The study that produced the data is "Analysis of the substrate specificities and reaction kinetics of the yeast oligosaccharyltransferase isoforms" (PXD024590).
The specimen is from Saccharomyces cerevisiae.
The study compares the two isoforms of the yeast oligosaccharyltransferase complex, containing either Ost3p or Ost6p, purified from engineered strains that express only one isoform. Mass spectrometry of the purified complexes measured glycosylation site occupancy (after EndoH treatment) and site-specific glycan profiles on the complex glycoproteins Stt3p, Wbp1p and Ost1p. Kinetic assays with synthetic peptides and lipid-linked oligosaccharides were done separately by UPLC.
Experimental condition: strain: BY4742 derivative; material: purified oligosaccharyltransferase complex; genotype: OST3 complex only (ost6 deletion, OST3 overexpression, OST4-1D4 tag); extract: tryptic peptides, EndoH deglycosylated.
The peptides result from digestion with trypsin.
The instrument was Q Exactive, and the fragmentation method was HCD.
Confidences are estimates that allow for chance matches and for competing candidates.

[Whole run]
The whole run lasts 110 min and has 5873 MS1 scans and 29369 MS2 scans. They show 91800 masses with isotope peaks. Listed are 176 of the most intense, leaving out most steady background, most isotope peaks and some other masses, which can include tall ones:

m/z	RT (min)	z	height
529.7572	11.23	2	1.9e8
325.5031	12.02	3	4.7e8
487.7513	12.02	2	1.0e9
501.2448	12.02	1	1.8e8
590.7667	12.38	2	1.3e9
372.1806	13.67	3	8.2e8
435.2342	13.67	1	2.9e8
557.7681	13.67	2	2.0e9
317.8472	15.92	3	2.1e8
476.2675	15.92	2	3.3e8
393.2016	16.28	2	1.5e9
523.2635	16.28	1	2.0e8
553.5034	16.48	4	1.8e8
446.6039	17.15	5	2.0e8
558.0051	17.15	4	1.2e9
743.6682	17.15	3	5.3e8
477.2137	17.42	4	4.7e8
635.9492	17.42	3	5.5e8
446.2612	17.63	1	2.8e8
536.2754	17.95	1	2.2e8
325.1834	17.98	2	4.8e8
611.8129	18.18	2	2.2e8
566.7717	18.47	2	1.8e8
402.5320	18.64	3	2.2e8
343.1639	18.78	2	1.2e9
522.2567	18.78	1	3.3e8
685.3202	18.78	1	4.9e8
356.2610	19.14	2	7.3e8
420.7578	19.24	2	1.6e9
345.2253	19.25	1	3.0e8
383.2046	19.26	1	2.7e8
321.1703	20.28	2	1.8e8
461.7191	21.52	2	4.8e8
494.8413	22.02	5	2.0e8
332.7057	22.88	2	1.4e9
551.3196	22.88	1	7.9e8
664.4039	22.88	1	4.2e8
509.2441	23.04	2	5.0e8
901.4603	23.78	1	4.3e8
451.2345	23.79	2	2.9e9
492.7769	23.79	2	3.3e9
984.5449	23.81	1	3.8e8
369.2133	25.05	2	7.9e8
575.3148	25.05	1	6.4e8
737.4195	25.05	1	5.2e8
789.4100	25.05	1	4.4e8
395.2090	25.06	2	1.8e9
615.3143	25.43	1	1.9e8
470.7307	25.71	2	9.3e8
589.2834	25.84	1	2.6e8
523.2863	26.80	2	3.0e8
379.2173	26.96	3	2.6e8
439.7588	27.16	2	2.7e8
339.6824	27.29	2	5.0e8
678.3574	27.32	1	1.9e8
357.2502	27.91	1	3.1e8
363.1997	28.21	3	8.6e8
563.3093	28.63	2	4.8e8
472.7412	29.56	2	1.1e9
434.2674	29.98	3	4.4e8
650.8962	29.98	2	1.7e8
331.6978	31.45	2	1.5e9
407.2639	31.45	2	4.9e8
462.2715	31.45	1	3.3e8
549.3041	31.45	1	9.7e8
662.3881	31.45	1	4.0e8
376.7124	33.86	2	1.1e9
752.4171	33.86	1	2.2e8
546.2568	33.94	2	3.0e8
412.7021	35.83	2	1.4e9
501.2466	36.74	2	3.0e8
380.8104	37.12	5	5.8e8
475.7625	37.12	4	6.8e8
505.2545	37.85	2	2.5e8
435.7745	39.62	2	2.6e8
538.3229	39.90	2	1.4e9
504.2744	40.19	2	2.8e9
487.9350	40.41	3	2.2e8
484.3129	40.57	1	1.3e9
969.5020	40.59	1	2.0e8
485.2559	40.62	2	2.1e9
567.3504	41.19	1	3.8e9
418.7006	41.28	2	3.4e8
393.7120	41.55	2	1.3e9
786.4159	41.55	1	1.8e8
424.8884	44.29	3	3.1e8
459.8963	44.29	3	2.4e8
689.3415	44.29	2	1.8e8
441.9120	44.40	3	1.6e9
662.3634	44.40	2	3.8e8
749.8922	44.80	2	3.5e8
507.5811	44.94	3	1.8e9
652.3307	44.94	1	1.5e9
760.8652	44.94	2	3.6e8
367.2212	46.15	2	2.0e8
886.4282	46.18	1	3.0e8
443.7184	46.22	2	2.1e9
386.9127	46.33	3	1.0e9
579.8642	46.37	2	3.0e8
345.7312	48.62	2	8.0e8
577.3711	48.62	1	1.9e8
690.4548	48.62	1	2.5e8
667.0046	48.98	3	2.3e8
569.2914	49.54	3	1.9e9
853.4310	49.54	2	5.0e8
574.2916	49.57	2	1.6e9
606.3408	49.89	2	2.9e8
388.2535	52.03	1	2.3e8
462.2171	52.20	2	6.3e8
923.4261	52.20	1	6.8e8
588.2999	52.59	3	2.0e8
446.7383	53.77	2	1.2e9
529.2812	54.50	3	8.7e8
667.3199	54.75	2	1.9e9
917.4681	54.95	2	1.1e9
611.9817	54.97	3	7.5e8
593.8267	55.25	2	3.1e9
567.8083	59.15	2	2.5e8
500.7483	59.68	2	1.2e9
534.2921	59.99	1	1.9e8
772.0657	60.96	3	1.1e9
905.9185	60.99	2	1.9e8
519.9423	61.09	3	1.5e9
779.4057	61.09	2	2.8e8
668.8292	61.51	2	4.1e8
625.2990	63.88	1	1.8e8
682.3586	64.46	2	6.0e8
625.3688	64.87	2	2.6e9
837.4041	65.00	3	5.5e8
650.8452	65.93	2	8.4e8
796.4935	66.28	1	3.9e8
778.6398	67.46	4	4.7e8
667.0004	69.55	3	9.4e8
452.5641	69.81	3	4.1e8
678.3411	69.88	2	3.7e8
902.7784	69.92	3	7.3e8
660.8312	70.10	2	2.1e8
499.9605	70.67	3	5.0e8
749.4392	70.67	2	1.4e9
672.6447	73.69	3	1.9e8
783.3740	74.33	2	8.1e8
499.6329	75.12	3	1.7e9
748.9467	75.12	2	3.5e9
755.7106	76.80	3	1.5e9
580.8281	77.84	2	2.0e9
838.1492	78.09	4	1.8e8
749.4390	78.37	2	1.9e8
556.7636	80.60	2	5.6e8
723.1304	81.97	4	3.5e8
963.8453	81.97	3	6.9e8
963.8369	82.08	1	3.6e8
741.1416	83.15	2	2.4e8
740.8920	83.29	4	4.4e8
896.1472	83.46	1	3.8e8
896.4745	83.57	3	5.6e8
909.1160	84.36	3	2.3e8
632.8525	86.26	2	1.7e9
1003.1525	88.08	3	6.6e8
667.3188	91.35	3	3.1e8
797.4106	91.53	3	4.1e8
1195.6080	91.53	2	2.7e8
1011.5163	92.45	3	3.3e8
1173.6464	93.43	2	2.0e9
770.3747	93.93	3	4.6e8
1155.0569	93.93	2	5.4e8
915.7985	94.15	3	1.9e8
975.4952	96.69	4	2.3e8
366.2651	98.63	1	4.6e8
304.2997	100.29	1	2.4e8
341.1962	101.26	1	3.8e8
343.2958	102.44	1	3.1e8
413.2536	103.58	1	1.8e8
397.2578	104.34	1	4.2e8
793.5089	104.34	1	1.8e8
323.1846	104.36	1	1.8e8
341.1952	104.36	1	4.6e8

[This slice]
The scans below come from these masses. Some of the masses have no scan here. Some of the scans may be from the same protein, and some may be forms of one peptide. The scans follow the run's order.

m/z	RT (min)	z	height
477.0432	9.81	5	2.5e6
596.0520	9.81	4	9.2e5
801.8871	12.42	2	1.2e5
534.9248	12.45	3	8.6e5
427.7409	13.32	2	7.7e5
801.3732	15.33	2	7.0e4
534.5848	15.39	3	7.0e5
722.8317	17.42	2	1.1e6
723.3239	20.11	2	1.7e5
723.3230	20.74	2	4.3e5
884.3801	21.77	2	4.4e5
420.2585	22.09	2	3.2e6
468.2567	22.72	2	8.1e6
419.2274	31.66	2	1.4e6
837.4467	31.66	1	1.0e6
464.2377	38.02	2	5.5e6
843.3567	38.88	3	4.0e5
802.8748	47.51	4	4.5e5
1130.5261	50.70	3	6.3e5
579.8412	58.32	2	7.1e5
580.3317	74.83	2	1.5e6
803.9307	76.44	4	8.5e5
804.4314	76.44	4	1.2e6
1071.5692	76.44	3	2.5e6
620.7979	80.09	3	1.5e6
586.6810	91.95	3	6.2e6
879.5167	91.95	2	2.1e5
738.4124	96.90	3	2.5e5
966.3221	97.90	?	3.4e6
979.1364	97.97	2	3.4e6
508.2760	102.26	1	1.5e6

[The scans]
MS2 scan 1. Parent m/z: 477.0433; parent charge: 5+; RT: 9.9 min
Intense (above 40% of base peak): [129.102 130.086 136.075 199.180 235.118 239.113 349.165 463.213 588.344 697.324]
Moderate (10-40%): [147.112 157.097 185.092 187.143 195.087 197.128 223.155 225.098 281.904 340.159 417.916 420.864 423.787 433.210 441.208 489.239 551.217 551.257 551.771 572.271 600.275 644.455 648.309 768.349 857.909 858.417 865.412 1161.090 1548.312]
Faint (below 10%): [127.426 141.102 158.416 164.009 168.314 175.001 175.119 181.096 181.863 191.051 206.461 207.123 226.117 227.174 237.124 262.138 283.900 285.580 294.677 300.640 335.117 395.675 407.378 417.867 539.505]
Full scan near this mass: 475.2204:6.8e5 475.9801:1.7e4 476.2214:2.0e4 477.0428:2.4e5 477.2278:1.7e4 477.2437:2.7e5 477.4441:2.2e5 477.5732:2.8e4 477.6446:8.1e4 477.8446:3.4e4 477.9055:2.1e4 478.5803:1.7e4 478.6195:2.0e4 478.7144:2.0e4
Ion assignments:
147.112: y1
262.138: y2
463.213: y4
600.275: y5
300.640: y5^2+
697.324: y6
349.165: y6^2+
865.412: y8
433.210: y8^2+
857.909: y16^2+
572.271: y16^3+
227.174: b2
129.102: y1-18
130.086: y1-17
340.159: y6-18^2+
199.180: a2
157.097: internal-PS-28
185.092: internal-PS
207.123: internal-PH-28
225.098: internal-HS
235.118: internal-PH
239.113: internal-TH
441.208: internal-TTHT
551.217: internal-PHSND
858.417: y16^2+ 13C
Peptide candidates:
1. IITTHTPHSSKEPSPAPHSNDK (confidence 90%)

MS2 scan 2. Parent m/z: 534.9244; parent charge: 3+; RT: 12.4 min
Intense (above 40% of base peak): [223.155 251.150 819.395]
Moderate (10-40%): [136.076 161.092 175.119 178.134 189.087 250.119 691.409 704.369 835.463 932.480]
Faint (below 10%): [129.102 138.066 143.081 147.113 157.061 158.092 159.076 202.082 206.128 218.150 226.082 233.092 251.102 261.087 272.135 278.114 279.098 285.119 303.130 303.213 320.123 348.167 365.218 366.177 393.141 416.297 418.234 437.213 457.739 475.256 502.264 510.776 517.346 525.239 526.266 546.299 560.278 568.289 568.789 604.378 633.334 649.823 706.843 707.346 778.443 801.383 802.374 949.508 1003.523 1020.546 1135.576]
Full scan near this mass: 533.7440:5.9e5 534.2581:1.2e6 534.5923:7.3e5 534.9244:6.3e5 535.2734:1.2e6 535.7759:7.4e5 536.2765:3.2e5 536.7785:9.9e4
Ion assignments:
175.119: y1
303.213: y2
416.297: y3
517.346: y4
604.378: y5
691.409: y6
778.443: y7
835.463: y8
418.234: y8^2+
949.508: y9
475.256: y9^2+
1020.546: y10
510.776: y10^2+
1135.576: y11
568.289: y11^2+
649.823: y12^2+
706.843: y13^2+
189.087: b2
303.130: b3
158.092: y1-17
932.480: y9-17
1003.523: y10-17
502.264: y10-17^2+
285.119: b3-18
161.092: a2
393.141: internal-NYD
136.076: immonium Y
568.789: y11^2+ 13C
707.346: y13^2+ 13C
Peptide candidates:
1. TSNYDANGSSSTIKR isolated at M+2 (confidence 99%)

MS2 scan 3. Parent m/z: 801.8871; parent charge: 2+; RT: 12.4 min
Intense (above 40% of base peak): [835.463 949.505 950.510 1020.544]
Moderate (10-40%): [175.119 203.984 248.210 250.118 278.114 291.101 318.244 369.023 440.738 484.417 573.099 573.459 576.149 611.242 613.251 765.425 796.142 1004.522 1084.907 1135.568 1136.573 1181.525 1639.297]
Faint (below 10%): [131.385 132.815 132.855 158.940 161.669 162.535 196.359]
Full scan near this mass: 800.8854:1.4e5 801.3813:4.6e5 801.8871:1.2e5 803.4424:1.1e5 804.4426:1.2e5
Ion assignments:
175.119: y1
835.463: y8
949.505: y9
1020.544: y10
1135.568: y11
950.510: y9 13C
1136.573: y11 13C
Peptide candidates:
1. TSNYDANGSSSTIKR isolated at M+2 (confidence 90%)

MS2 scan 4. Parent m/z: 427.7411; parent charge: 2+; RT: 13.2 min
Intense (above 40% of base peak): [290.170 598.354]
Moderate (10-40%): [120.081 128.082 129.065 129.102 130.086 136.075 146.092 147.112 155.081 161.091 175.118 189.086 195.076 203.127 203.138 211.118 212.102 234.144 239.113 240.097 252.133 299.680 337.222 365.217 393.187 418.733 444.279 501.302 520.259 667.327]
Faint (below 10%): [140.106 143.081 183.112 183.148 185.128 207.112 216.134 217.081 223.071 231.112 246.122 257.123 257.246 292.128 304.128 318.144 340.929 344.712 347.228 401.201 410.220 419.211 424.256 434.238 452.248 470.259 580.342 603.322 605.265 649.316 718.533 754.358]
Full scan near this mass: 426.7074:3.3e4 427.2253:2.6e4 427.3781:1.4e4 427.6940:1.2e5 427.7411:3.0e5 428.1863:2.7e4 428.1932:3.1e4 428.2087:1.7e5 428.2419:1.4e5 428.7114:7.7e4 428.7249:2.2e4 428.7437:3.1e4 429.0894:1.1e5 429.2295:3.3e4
Ion assignments:
147.112: y1
234.144: y2
347.228: y3
444.279: y4
501.302: y5
598.354: y6
299.680: y6^2+
257.123: b2
129.102: y1-18
130.086: y1-17
216.134: y2-18
580.342: y6-18
239.113: b2-18
240.097: b2-17
393.187: b4-18
603.322: b6-18
418.733: parent-18^2+
155.081: internal-PG
252.133: internal-PGP
365.217: internal-PGPL
452.248: internal-PGPLS
Peptide candidates:
1. QQPGPLSK (confidence 99%)

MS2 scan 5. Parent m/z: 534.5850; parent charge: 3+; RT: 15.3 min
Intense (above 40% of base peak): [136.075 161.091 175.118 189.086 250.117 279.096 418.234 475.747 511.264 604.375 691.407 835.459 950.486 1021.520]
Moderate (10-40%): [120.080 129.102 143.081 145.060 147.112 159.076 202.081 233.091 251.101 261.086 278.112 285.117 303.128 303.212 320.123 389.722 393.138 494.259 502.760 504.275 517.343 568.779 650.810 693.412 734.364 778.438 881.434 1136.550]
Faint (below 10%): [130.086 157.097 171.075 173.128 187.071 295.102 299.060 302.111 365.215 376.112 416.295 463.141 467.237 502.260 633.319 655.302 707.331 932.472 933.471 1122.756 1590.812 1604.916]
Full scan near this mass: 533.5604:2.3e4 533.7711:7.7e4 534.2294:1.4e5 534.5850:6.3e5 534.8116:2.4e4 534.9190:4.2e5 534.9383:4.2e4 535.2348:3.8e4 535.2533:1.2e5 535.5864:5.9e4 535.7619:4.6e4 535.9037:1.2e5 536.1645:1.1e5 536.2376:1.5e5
Ion assignments:
175.118: y1
303.212: y2
416.295: y3
517.343: y4
604.375: y5
691.407: y6
778.438: y7
389.722: y7^2+
835.459: y8
418.234: y8^2+
950.486: y9
475.747: y9^2+
1021.520: y10
511.264: y10^2+
1136.550: y11
568.779: y11^2+
707.331: y13^2+
189.086: b2
303.128: b3
932.472: y9-18
467.237: y9-17^2+
502.260: y10-18^2+
171.075: b2-18
285.117: b3-18
161.091: a2
145.060: internal-GS
159.076: internal-DA-28
187.071: internal-DA
202.081: internal-SN
250.117: internal-NY-28
251.101: internal-YD-28
278.112: internal-NY
279.096: internal-YD
393.138: internal-NYD
136.075: immonium Y
Peptide candidates:
1. TSNYDAN[Deamidated]GSSSTIKR (confidence 99%)

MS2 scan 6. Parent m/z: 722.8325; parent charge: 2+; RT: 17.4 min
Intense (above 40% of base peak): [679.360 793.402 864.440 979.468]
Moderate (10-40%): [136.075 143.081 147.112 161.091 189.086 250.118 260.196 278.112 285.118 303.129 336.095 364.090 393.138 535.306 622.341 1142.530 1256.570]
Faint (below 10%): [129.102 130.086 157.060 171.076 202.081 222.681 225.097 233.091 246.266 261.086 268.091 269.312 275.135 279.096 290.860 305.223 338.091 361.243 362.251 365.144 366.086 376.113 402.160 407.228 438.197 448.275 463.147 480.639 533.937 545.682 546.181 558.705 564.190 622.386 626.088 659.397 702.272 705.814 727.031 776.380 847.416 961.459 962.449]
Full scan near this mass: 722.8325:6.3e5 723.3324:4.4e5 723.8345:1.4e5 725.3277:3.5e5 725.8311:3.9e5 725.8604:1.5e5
Compared with scan 5, the neutral mass is about 157.08 Da lighter. The peaks in common include scan 5's b2 and b3. Shifted by that mass: that scan's y9 to 793.402 (y8 here), y10 to 864.440 (y9 here), y11 to 979.468 (y10 here).
Ion assignments:
147.112: y1
260.196: y2
361.243: y3
448.275: y4
535.306: y5
622.341: y6
679.360: y7
793.402: y8
864.440: y9
979.468: y10
1142.530: y11
1256.570: y12
189.086: b2
303.129: b3
129.102: y1-18
130.086: y1-17
776.380: y8-17
847.416: y9-17
961.459: y10-18
171.076: b2-18
285.118: b3-18
564.190: b5-17
161.091: a2
275.135: a3
202.081: internal-SN
250.118: internal-NY-28
278.112: internal-NY
279.096: internal-YD
365.144: internal-SNY
393.138: internal-NYD
136.075: immonium Y
Peptide candidates:
1. TSNYDANGSSSTIK (confidence 99%)

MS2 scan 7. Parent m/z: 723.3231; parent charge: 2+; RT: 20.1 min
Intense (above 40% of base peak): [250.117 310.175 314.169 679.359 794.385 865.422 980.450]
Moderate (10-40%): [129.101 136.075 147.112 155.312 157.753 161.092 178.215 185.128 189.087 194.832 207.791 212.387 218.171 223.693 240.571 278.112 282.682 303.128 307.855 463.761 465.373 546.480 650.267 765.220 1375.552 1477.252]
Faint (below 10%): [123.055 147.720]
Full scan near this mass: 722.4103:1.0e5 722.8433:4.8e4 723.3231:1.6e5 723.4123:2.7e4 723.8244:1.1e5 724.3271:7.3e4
Relative to scan 6, the neutral mass is about 0.98 Da heavier. Shared peaks include scan 6's b2, b3, y1 and y7. Moved by the same mass: that scan's y8 to 794.385, y9 to 865.422, y10 to 980.450.
Ion assignments:
147.112: y1
679.359: y7
794.385: y8
865.422: y9
980.450: y10
189.087: b2
303.128: b3
129.101: y1-18
161.092: a2
250.117: internal-NY-28
278.112: internal-NY
136.075: immonium Y
Peptide candidates:
1. TSNYDAN[Deamidated]GSSSTIK (confidence 99%)

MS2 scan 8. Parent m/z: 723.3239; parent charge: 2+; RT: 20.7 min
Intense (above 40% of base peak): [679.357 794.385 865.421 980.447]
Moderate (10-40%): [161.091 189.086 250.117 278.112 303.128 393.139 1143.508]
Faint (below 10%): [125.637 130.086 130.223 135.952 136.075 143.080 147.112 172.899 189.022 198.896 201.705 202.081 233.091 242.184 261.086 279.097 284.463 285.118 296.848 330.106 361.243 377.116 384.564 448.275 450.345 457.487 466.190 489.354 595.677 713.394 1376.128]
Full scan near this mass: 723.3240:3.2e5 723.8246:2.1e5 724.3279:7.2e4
The same precursor as scan 7. Shared peaks include scan 7's b2, b3, y1, y7, y8, y9 and y10.
Ion assignments:
147.112: y1
361.243: y3
448.275: y4
679.357: y7
794.385: y8
865.421: y9
980.447: y10
1143.508: y11
189.086: b2
303.128: b3
466.190: b4
130.086: y1-17
242.184: y2-18
285.118: b3-18
161.091: a2
202.081: internal-SN
250.117: internal-NY-28
278.112: internal-NY
279.097: internal-YD
393.139: internal-NYD
136.075: immonium Y
Peptide candidates:
1. TSNYDAN[Deamidated]GSSSTIK (confidence 99%)

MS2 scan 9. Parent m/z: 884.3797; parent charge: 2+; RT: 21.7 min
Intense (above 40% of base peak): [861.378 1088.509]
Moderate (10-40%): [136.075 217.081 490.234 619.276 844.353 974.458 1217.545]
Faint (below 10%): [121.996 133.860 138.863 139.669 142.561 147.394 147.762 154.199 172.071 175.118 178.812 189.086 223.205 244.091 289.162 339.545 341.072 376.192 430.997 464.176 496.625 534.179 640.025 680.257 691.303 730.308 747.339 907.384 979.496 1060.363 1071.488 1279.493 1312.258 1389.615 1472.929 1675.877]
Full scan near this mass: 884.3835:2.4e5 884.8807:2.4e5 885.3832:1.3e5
Ion assignments:
175.118: y1
289.162: y2
376.192: y3
490.234: y4
619.276: y5
747.339: y6
861.378: y7
974.458: y8
1088.509: y9
1217.545: y10
217.081: b2
680.257: b6
907.384: b8
730.308: y6-17
844.353: y7-17
1071.488: y9-17
534.179: b5-17
189.086: a2
172.071: internal-GN
244.091: internal-NE
464.176: internal-EYGN
136.075: immonium Y
Peptide candidates:
1. SEYGNENINQENSNR (confidence 99%)

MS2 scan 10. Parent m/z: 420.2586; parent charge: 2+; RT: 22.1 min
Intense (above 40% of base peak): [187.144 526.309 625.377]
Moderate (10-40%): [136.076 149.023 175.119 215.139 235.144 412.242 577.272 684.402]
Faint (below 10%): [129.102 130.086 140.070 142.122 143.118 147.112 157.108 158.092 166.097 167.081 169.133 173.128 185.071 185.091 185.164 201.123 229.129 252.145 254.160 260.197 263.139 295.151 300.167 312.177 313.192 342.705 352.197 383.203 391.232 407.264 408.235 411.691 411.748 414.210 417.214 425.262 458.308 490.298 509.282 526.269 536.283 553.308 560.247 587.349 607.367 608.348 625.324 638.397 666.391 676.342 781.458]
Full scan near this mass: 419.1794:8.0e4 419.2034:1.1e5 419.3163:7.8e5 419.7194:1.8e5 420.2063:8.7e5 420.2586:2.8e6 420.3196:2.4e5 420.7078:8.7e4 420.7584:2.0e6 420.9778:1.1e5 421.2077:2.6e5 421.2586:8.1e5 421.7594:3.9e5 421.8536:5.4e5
Ion assignments:
175.119: y1
312.177: y2
425.262: y3
526.309: y4
625.377: y5
313.192: y5^2+
215.139: b2
157.108: y1-18
158.092: y1-17
295.151: y2-17
408.235: y3-17
509.282: y4-17
607.367: y5-18
608.348: y5-17
187.144: a2
411.748: parent-17^2+
173.128: internal-VT-28
201.123: internal-VT
352.197: internal-TLH
Peptide candidates:
1. TLVTLHR (confidence 99%)
Likely interfering peptide: RPELGLR, 2+, precursor 420.76. Ions: b2 254.160, b3 383.203, y4 458.308, b5 553.308, y5 587.349, b6 666.391, y6 684.402

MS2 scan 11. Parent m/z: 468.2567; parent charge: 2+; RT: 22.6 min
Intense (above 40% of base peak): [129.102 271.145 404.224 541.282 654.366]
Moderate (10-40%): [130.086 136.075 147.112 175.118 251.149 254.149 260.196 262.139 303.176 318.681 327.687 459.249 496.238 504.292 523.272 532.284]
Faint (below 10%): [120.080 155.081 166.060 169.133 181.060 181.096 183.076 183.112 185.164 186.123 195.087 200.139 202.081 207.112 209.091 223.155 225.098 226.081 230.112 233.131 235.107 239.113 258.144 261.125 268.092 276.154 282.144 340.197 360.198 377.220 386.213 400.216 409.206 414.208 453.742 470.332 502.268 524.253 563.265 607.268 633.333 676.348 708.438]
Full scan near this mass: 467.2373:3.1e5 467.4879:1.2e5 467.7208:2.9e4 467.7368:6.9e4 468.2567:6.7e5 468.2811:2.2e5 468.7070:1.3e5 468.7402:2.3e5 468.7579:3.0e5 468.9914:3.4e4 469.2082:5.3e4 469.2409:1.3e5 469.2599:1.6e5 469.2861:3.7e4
Ion assignments:
175.118: y1
303.176: y2
404.224: y3
541.282: y4
271.145: y4^2+
654.366: y5
327.687: y5^2+
377.220: y6^2+
183.076: b2
282.144: b3
532.284: b5
633.333: b6
386.213: y3-18
523.272: y4-18
524.253: y4-17
262.139: y4-18^2+
318.681: y5-18^2+
155.081: a2
254.149: a3
504.292: a5
459.249: parent-18^2+
223.155: internal-LH-28
230.112: internal-TQ
239.113: internal-HT
251.149: internal-LH
Peptide candidates:
1. [Gln->pyro-Glu]-QAVLHTQR (confidence 99%)

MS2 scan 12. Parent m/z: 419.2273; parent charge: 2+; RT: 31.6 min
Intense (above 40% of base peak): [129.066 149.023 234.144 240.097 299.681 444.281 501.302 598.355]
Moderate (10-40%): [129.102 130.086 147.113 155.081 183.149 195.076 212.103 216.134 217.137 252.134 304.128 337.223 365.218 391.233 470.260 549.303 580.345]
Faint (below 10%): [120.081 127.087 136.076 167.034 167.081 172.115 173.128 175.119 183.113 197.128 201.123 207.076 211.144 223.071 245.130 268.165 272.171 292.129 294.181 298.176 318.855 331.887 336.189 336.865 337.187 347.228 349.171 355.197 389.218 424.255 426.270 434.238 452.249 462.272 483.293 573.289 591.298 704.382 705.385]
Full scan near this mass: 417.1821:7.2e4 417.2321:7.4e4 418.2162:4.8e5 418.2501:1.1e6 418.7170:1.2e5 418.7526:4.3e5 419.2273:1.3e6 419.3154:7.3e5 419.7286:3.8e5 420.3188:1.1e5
Compared with scan 4, this peptide measures about 17.03 Da lighter. Recurring here: scan 4's y1, y2, y3, y4, y5, y6 and y6^2+. Shifted by that mass: scan 4's b2 to 240.097.
Ion assignments:
147.113: y1
234.144: y2
347.228: y3
444.281: y4
501.302: y5
598.355: y6
299.681: y6^2+
240.097: b2
129.102: y1-18
130.086: y1-17
216.134: y2-18
426.270: y4-18
483.293: y5-18
580.345: y6-18
355.197: y7-17^2+
223.071: b2-17
212.103: a2
127.087: internal-PG-28
155.081: internal-PG
173.128: internal-LS-28
183.113: internal-LS-18
183.149: internal-PL-28
201.123: internal-LS
211.144: internal-PL
252.134: internal-PGP
268.165: internal-GPL
298.176: internal-PLS
365.218: internal-PGPL
452.249: internal-PGPLS
Peptide candidates:
1. [Gln->pyro-Glu]-QQPGPLSK (confidence 99%)

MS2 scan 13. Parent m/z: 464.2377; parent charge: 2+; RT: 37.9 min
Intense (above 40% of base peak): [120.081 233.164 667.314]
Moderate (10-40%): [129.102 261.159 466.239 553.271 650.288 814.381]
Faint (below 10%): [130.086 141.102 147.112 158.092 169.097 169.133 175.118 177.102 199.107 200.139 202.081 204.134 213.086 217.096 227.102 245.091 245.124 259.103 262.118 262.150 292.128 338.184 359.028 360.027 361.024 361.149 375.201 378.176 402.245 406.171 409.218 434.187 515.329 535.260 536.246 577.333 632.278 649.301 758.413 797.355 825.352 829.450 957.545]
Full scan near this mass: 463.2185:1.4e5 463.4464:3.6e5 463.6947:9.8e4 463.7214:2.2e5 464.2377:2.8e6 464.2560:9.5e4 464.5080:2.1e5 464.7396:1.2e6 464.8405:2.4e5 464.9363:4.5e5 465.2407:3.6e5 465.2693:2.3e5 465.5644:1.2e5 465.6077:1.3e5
Ion assignments:
175.118: y1
262.150: y2
409.218: y3
466.239: y4
553.271: y5
667.314: y6
814.381: y7
261.159: b2
375.201: b3
158.092: y1-17
245.124: y2-17
535.260: y5-18
536.246: y5-17
650.288: y6-17
797.355: y7-17
649.301: b6-17
233.164: a2
202.081: internal-NS
259.103: internal-NSG
262.118: internal-FN
292.128: internal-SGF
406.171: internal-FNSG
120.081: immonium F
Peptide candidates:
1. IFNSGFSR (confidence 99%)

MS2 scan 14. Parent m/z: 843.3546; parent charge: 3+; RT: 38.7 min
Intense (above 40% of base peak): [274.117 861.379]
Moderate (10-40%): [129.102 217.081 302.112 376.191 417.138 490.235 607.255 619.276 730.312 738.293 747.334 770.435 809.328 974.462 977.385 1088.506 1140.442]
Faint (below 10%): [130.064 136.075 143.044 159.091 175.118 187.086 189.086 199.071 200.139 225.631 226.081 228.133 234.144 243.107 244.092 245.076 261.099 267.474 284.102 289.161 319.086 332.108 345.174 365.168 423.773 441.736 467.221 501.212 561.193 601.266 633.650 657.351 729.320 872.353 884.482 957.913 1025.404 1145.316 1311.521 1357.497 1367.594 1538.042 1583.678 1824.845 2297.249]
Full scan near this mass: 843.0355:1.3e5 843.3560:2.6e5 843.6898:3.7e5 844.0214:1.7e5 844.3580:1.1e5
Against scan 9, this peptide measures about 760.30 Da heavier. The peaks in common include scan 9's y2, y3, y4, y5, y6, y7, y8 and y9. Shifted by that mass: that scan's b2 to 977.385 (b8 here).
Ion assignments:
175.118: y1
289.161: y2
376.191: y3
490.235: y4
619.276: y5
747.334: y6
861.379: y7
974.462: y8
1088.506: y9
302.112: b2
417.138: b3
977.385: b8
1140.442: b9
601.266: y5-18
729.320: y6-18
730.312: y6-17
365.168: y6-18^2+
284.102: b2-18
274.117: a2
189.086: internal-ES-28
199.071: internal-ES-18
200.139: internal-NI-28
217.081: internal-ES
226.081: internal-NE-18
228.133: internal-NI
243.107: internal-NQ
244.092: internal-NE
245.076: internal-DE
332.108: internal-DES
345.174: internal-ESK
136.075: immonium Y
159.091: immonium W
Peptide candidates:
1. DWDESKSEYGNENINQENSNR (confidence 99%)

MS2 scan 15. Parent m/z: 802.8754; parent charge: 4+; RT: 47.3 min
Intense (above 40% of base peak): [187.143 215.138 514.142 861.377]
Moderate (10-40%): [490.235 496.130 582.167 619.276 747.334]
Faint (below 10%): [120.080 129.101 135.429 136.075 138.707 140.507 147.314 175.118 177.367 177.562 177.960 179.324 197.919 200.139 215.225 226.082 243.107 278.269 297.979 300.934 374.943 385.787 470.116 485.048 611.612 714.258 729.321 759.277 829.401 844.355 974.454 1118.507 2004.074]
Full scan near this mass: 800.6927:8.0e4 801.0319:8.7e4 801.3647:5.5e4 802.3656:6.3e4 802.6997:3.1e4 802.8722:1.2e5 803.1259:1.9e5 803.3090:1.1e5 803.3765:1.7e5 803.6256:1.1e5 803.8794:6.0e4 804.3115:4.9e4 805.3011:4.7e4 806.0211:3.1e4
Against scan 14, the neutral mass is about 680.43 Da heavier. Recurring here: scan 14's y1, y4, y5, y6, y7 and y8.
Ion assignments:
175.118: y1
490.235: y4
619.276: y5
747.334: y6
861.377: y7
974.454: y8
215.138: b2
829.401: b15^2+
729.321: y6-18
844.355: y7-17
187.143: a2
200.139: internal-AK
243.107: internal-NQ
136.075: immonium Y
Peptide candidates:
1. TIIGPAKDWDESKSEYGNENINQENSNR (confidence 90%)

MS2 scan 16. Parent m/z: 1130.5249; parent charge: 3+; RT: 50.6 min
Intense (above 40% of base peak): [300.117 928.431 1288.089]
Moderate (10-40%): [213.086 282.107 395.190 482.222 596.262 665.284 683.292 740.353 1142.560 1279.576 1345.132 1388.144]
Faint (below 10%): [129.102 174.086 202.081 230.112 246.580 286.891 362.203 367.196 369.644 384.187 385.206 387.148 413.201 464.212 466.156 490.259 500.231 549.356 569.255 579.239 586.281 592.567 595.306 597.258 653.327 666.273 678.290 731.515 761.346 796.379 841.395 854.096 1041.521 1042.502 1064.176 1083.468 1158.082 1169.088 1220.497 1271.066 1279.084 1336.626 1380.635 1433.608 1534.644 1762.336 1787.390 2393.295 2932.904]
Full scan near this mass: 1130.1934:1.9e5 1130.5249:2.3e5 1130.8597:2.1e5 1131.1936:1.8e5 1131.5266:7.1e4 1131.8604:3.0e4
Ion assignments:
362.203: y3
490.259: y4
653.327: y5
740.353: y6
841.395: y7
928.431: y8
1041.521: y9
1142.560: y10
1288.089: y24^2+
1388.144: y26^2+
202.081: b2
129.102: y1-18
1279.084: y24-18^2+
1279.576: y24-17^2+
282.107: b3-17
596.262: b6-18
683.292: b7-18
796.379: b8-18
174.086: a2
213.086: internal-PD
300.117: internal-SPD
387.148: internal-SPDS
413.201: internal-PDSI
500.231: internal-PDSIS
Peptide candidates:
1. NSPDSISIPNSGANHGNENQNVTISTSYQNTK isolated at M+1 (confidence 90%)

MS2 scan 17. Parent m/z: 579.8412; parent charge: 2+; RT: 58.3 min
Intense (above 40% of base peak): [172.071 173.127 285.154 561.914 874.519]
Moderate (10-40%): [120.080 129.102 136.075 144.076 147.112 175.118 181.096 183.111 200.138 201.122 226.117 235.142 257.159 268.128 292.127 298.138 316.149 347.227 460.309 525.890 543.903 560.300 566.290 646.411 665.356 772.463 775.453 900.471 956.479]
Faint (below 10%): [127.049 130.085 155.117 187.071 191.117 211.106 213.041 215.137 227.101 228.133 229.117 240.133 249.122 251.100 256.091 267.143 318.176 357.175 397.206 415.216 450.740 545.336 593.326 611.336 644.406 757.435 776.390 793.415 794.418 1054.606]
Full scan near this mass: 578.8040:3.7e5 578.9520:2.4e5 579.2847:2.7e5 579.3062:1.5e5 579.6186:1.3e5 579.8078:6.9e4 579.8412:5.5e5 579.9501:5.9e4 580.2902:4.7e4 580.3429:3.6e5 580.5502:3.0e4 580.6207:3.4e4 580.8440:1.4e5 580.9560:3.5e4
Ion assignments:
147.112: y1
347.227: y3
460.309: y4
646.411: y6
775.453: y7
874.519: y8
172.071: b2
285.154: b3
129.102: y1-18
130.085: y1-17
757.435: y7-18
267.143: b3-18
268.128: b3-17
144.076: a2
257.159: a3
298.138: internal-VES-18
316.149: internal-VES
415.216: internal-VESV
Peptide candidates:
1. NGIVESVITVK (confidence 99%)
Likely interfering peptide: SIYQVYLDR, 2+, precursor 578.80. Ions: y1 175.118, b2 201.122, y4 566.290, y5 665.356, y6 793.415, y7 956.479

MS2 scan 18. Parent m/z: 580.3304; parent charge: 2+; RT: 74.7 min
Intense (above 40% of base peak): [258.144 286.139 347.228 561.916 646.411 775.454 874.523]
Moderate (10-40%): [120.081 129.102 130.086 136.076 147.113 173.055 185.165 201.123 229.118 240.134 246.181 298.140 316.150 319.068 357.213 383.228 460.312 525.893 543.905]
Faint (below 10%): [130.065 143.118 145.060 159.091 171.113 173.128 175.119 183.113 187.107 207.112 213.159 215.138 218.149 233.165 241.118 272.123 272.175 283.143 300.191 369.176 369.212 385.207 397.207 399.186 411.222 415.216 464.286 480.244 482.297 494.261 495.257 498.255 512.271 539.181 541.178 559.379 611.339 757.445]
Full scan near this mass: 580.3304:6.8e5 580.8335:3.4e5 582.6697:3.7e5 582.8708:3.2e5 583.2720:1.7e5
Compared with scan 17, this peptide measures about 0.98 Da heavier. The peaks in common include that scan's y1, y3, y4, y6, y7 and y8. Shifted by that mass: that scan's b2 to 173.055, b3 to 286.139.
Ion assignments:
147.113: y1
246.181: y2
347.228: y3
460.312: y4
559.379: y5
646.411: y6
775.454: y7
874.523: y8
173.055: b2
286.139: b3
385.207: b4
129.102: y1-18
130.086: y1-17
757.445: y7-18
145.060: a2
258.144: a3
357.213: a4
143.118: internal-GI-28
171.113: internal-GI
173.128: internal-TV-28
183.113: internal-TV-18
185.165: internal-IV-28
187.107: internal-SV
201.123: internal-TV
213.159: internal-IV
215.138: internal-IT
229.118: internal-VE
298.140: internal-VES-18
300.191: internal-SVI
316.150: internal-VES
415.216: internal-VESV
Peptide candidates:
1. N[Deamidated]GIVESVITVK (confidence 98%)

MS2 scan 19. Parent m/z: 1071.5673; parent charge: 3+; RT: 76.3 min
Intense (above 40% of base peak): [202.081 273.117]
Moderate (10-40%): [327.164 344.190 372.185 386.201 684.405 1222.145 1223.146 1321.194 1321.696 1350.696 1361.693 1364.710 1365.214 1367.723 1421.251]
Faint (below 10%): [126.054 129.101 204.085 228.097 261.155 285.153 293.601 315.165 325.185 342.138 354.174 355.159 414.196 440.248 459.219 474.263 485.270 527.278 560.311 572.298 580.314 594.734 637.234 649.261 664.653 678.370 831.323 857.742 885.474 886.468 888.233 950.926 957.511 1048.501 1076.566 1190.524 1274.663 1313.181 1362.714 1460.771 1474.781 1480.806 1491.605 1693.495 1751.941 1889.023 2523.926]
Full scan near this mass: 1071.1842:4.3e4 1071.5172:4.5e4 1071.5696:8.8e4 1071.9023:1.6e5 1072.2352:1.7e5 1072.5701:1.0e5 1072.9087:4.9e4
Ion assignments:
261.155: y2
474.263: y4
684.405: y6
885.474: y8
1367.723: y13
1480.806: y14
1751.941: y17
1889.023: y18
1222.145: y23^2+
1321.194: y25^2+
1364.710: y26^2+
1421.251: y27^2+
202.081: b2
273.117: b3
372.185: b4
485.270: b5
572.298: b6
129.101: y1-18
1350.696: y13-17
354.174: b4-18
355.159: b4-17
1076.566: b11-18
1361.693: b27-17^2+
344.190: a4
285.153: internal-NAV
315.165: internal-SNL
325.185: internal-PQV
327.164: internal-TPQ
386.201: internal-SNLA
1321.696: y25^2+ 13C
1365.214: y26^2+ 13C
Peptide candidates:
1. SNAVLSPTPQVTEHGTIIPSNLASNPLNVNK (confidence 90%)

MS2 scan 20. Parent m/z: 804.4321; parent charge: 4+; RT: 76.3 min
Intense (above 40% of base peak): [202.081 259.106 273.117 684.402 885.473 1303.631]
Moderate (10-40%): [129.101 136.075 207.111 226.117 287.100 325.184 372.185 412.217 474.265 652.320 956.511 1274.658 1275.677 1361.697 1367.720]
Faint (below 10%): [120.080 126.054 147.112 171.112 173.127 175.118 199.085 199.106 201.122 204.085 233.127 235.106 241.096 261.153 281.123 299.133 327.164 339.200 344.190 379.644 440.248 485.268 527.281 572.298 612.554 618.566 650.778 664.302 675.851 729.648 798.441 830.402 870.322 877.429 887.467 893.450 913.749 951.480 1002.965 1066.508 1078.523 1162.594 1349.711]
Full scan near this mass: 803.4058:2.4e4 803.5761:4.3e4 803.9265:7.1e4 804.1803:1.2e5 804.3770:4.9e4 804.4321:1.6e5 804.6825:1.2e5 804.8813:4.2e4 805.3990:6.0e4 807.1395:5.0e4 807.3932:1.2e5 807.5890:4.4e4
Ion assignments:
147.112: y1
261.153: y2
474.265: y4
684.402: y6
798.441: y7
885.473: y8
956.511: y9
1367.720: y13
202.081: b2
273.117: b3
372.185: b4
485.268: b5
572.298: b6
129.101: y1-18
1349.711: y13-18
675.851: y13-17^2+
652.320: b7-17
1361.697: b27-17^2+
344.190: a4
171.112: internal-AV
173.127: internal-LS-28
199.106: internal-PT
201.122: internal-LS
226.117: internal-PQ
281.123: internal-PSN-18
299.133: internal-PSN
325.184: internal-PQV
327.164: internal-TPQ
412.217: internal-IPSN
Peptide candidates:
1. SNAVLSPTPQVTEHGTIIPSNLASNPLNVNK isolated at M+2 (confidence 90%)

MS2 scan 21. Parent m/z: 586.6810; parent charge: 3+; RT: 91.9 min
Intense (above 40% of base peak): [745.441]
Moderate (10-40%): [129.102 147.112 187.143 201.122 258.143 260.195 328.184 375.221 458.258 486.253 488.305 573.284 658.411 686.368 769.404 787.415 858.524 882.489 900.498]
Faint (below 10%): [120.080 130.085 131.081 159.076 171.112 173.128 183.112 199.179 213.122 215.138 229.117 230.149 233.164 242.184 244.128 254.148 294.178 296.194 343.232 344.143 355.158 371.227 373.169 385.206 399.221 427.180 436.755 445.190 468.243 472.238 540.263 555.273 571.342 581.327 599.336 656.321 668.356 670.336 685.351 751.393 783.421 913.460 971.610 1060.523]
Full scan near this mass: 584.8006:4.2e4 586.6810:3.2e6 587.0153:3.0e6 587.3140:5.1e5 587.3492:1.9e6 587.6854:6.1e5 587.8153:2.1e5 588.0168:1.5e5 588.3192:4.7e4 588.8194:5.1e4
Ion assignments:
147.112: y1
260.195: y2
375.221: y3
488.305: y4
658.411: y6
745.441: y7
858.524: y8
971.610: y9
215.138: b2
343.232: b3
458.258: b4
686.368: b6
787.415: b7
900.498: b8
129.102: y1-18
130.085: y1-17
242.184: y2-18
668.356: b6-18
769.404: b7-18
385.206: b7-18^2+
882.489: b8-18
187.143: a2
131.081: internal-SA-28
159.076: internal-SA
171.112: internal-AV
173.128: internal-VT-28
183.112: internal-VT-18
201.122: internal-VT
229.117: internal-EV
230.149: internal-TK
244.128: internal-KD
258.143: internal-SAV
328.184: internal-VLD
344.143: internal-DEV
355.158: internal-KDE-18
371.227: internal-ISAV
373.169: internal-KDE
399.221: internal-AVLD
445.190: internal-DEVT
472.238: internal-KDEV
Peptide candidates:
1. LTKDEVTIISAVLDLK (confidence 99%)

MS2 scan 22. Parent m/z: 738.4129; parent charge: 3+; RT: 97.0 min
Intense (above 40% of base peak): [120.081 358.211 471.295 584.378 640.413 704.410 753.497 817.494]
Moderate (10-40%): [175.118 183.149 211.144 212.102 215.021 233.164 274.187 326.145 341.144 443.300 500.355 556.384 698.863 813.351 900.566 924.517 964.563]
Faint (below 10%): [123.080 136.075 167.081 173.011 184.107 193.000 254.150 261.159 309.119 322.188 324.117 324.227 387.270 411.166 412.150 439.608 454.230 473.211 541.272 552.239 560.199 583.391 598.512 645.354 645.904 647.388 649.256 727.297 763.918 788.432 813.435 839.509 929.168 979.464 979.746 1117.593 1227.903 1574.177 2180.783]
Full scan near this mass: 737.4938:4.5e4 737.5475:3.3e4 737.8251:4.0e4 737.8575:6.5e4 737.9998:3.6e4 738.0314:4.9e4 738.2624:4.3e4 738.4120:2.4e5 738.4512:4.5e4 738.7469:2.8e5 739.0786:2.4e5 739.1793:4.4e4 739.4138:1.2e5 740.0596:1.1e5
Ion assignments:
175.118: y1
274.187: y2
387.270: y3
500.355: y4
647.388: y5
704.410: y6
817.494: y7
964.563: y8
645.354: y11^2+
211.144: b2
324.227: b3
471.295: b4
584.378: b5
924.517: b8
583.391: y5-64
640.413: y6-64
753.497: y7-64
900.566: y8-64
1117.593: b10-18
183.149: a2
443.300: a4
556.384: a5
184.107: internal-PN-28
212.102: internal-PN
233.164: internal-IF-28
261.159: internal-IF
326.145: internal-PNN
341.144: internal-PNE
358.211: internal-PIF
454.230: internal-LPNE
473.211: internal-PNNF
552.239: internal-PNEPN
120.081: immonium F
Peptide candidates:
1. IPIFLPNEPNNFIGM[Oxidation]LLVR (confidence 99%)

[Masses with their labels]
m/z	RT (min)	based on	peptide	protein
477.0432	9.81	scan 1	IITTHTPHSSKEPSPAPHSNDK	MAM3
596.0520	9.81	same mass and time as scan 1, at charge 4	IITTHTPHSSKEPSPAPHSNDK	MAM3
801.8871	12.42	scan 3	TSNYDANGSSSTIKR isolated at M+2	MAM3
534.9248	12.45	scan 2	TSNYDANGSSSTIKR isolated at M+2	MAM3
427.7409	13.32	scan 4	QQPGPLSK	MAM3
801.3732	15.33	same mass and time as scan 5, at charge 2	TSNYDAN[Deamidated]GSSSTIKR	MAM3
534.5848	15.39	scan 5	TSNYDAN[Deamidated]GSSSTIKR	MAM3
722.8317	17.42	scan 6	TSNYDANGSSSTIK	MAM3
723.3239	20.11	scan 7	TSNYDAN[Deamidated]GSSSTIK	MAM3
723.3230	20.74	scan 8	TSNYDAN[Deamidated]GSSSTIK	MAM3
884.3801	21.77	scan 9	SEYGNENINQENSNR	MAM3
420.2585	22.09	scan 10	TLVTLHR	MAM3
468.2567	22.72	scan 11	[Gln->pyro-Glu]-QAVLHTQR	MAM3
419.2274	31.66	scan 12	[Gln->pyro-Glu]-QQPGPLSK	MAM3
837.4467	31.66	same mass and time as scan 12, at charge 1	[Gln->pyro-Glu]-QQPGPLSK	MAM3
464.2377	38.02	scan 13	IFNSGFSR	MAM3
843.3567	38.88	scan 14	DWDESKSEYGNENINQENSNR	MAM3
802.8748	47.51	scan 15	TIIGPAKDWDESKSEYGNENINQENSNR	MAM3
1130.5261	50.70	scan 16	NSPDSISIPNSGANHGNENQNVTISTSYQNTK isolated at M+1	MAM3
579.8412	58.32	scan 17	NGIVESVITVK	MAM3
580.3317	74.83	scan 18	N[Deamidated]GIVESVITVK	MAM3
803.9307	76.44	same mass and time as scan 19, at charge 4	SNAVLSPTPQVTEHGTIIPSNLASNPLNVNK	MAM3
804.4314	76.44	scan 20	SNAVLSPTPQVTEHGTIIPSNLASNPLNVNK isolated at M+2	MAM3
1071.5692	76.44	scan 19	SNAVLSPTPQVTEHGTIIPSNLASNPLNVNK	MAM3
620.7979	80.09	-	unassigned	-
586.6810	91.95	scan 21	LTKDEVTIISAVLDLK	MAM3
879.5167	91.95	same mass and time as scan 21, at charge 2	LTKDEVTIISAVLDLK	MAM3
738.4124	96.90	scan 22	IPIFLPNEPNNFIGM[Oxidation]LLVR	MAM3
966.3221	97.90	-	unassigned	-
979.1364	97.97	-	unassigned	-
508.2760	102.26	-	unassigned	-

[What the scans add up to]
- Scans 1, 2, 3, 4, 5, 6, 7, 8, 9, 10, 11, 12, 13, 14, 15, 16, 17, 18, 19, 20, 21 and 22: 15 peptides of Protein MAM3 (MAM3, Q12296). These scans cover residues 223-229, 236-251, 282-308, 400-407, 470-500, 514-535, 554-561, 577-619, 624-651 and 692-706 of its 706 residues.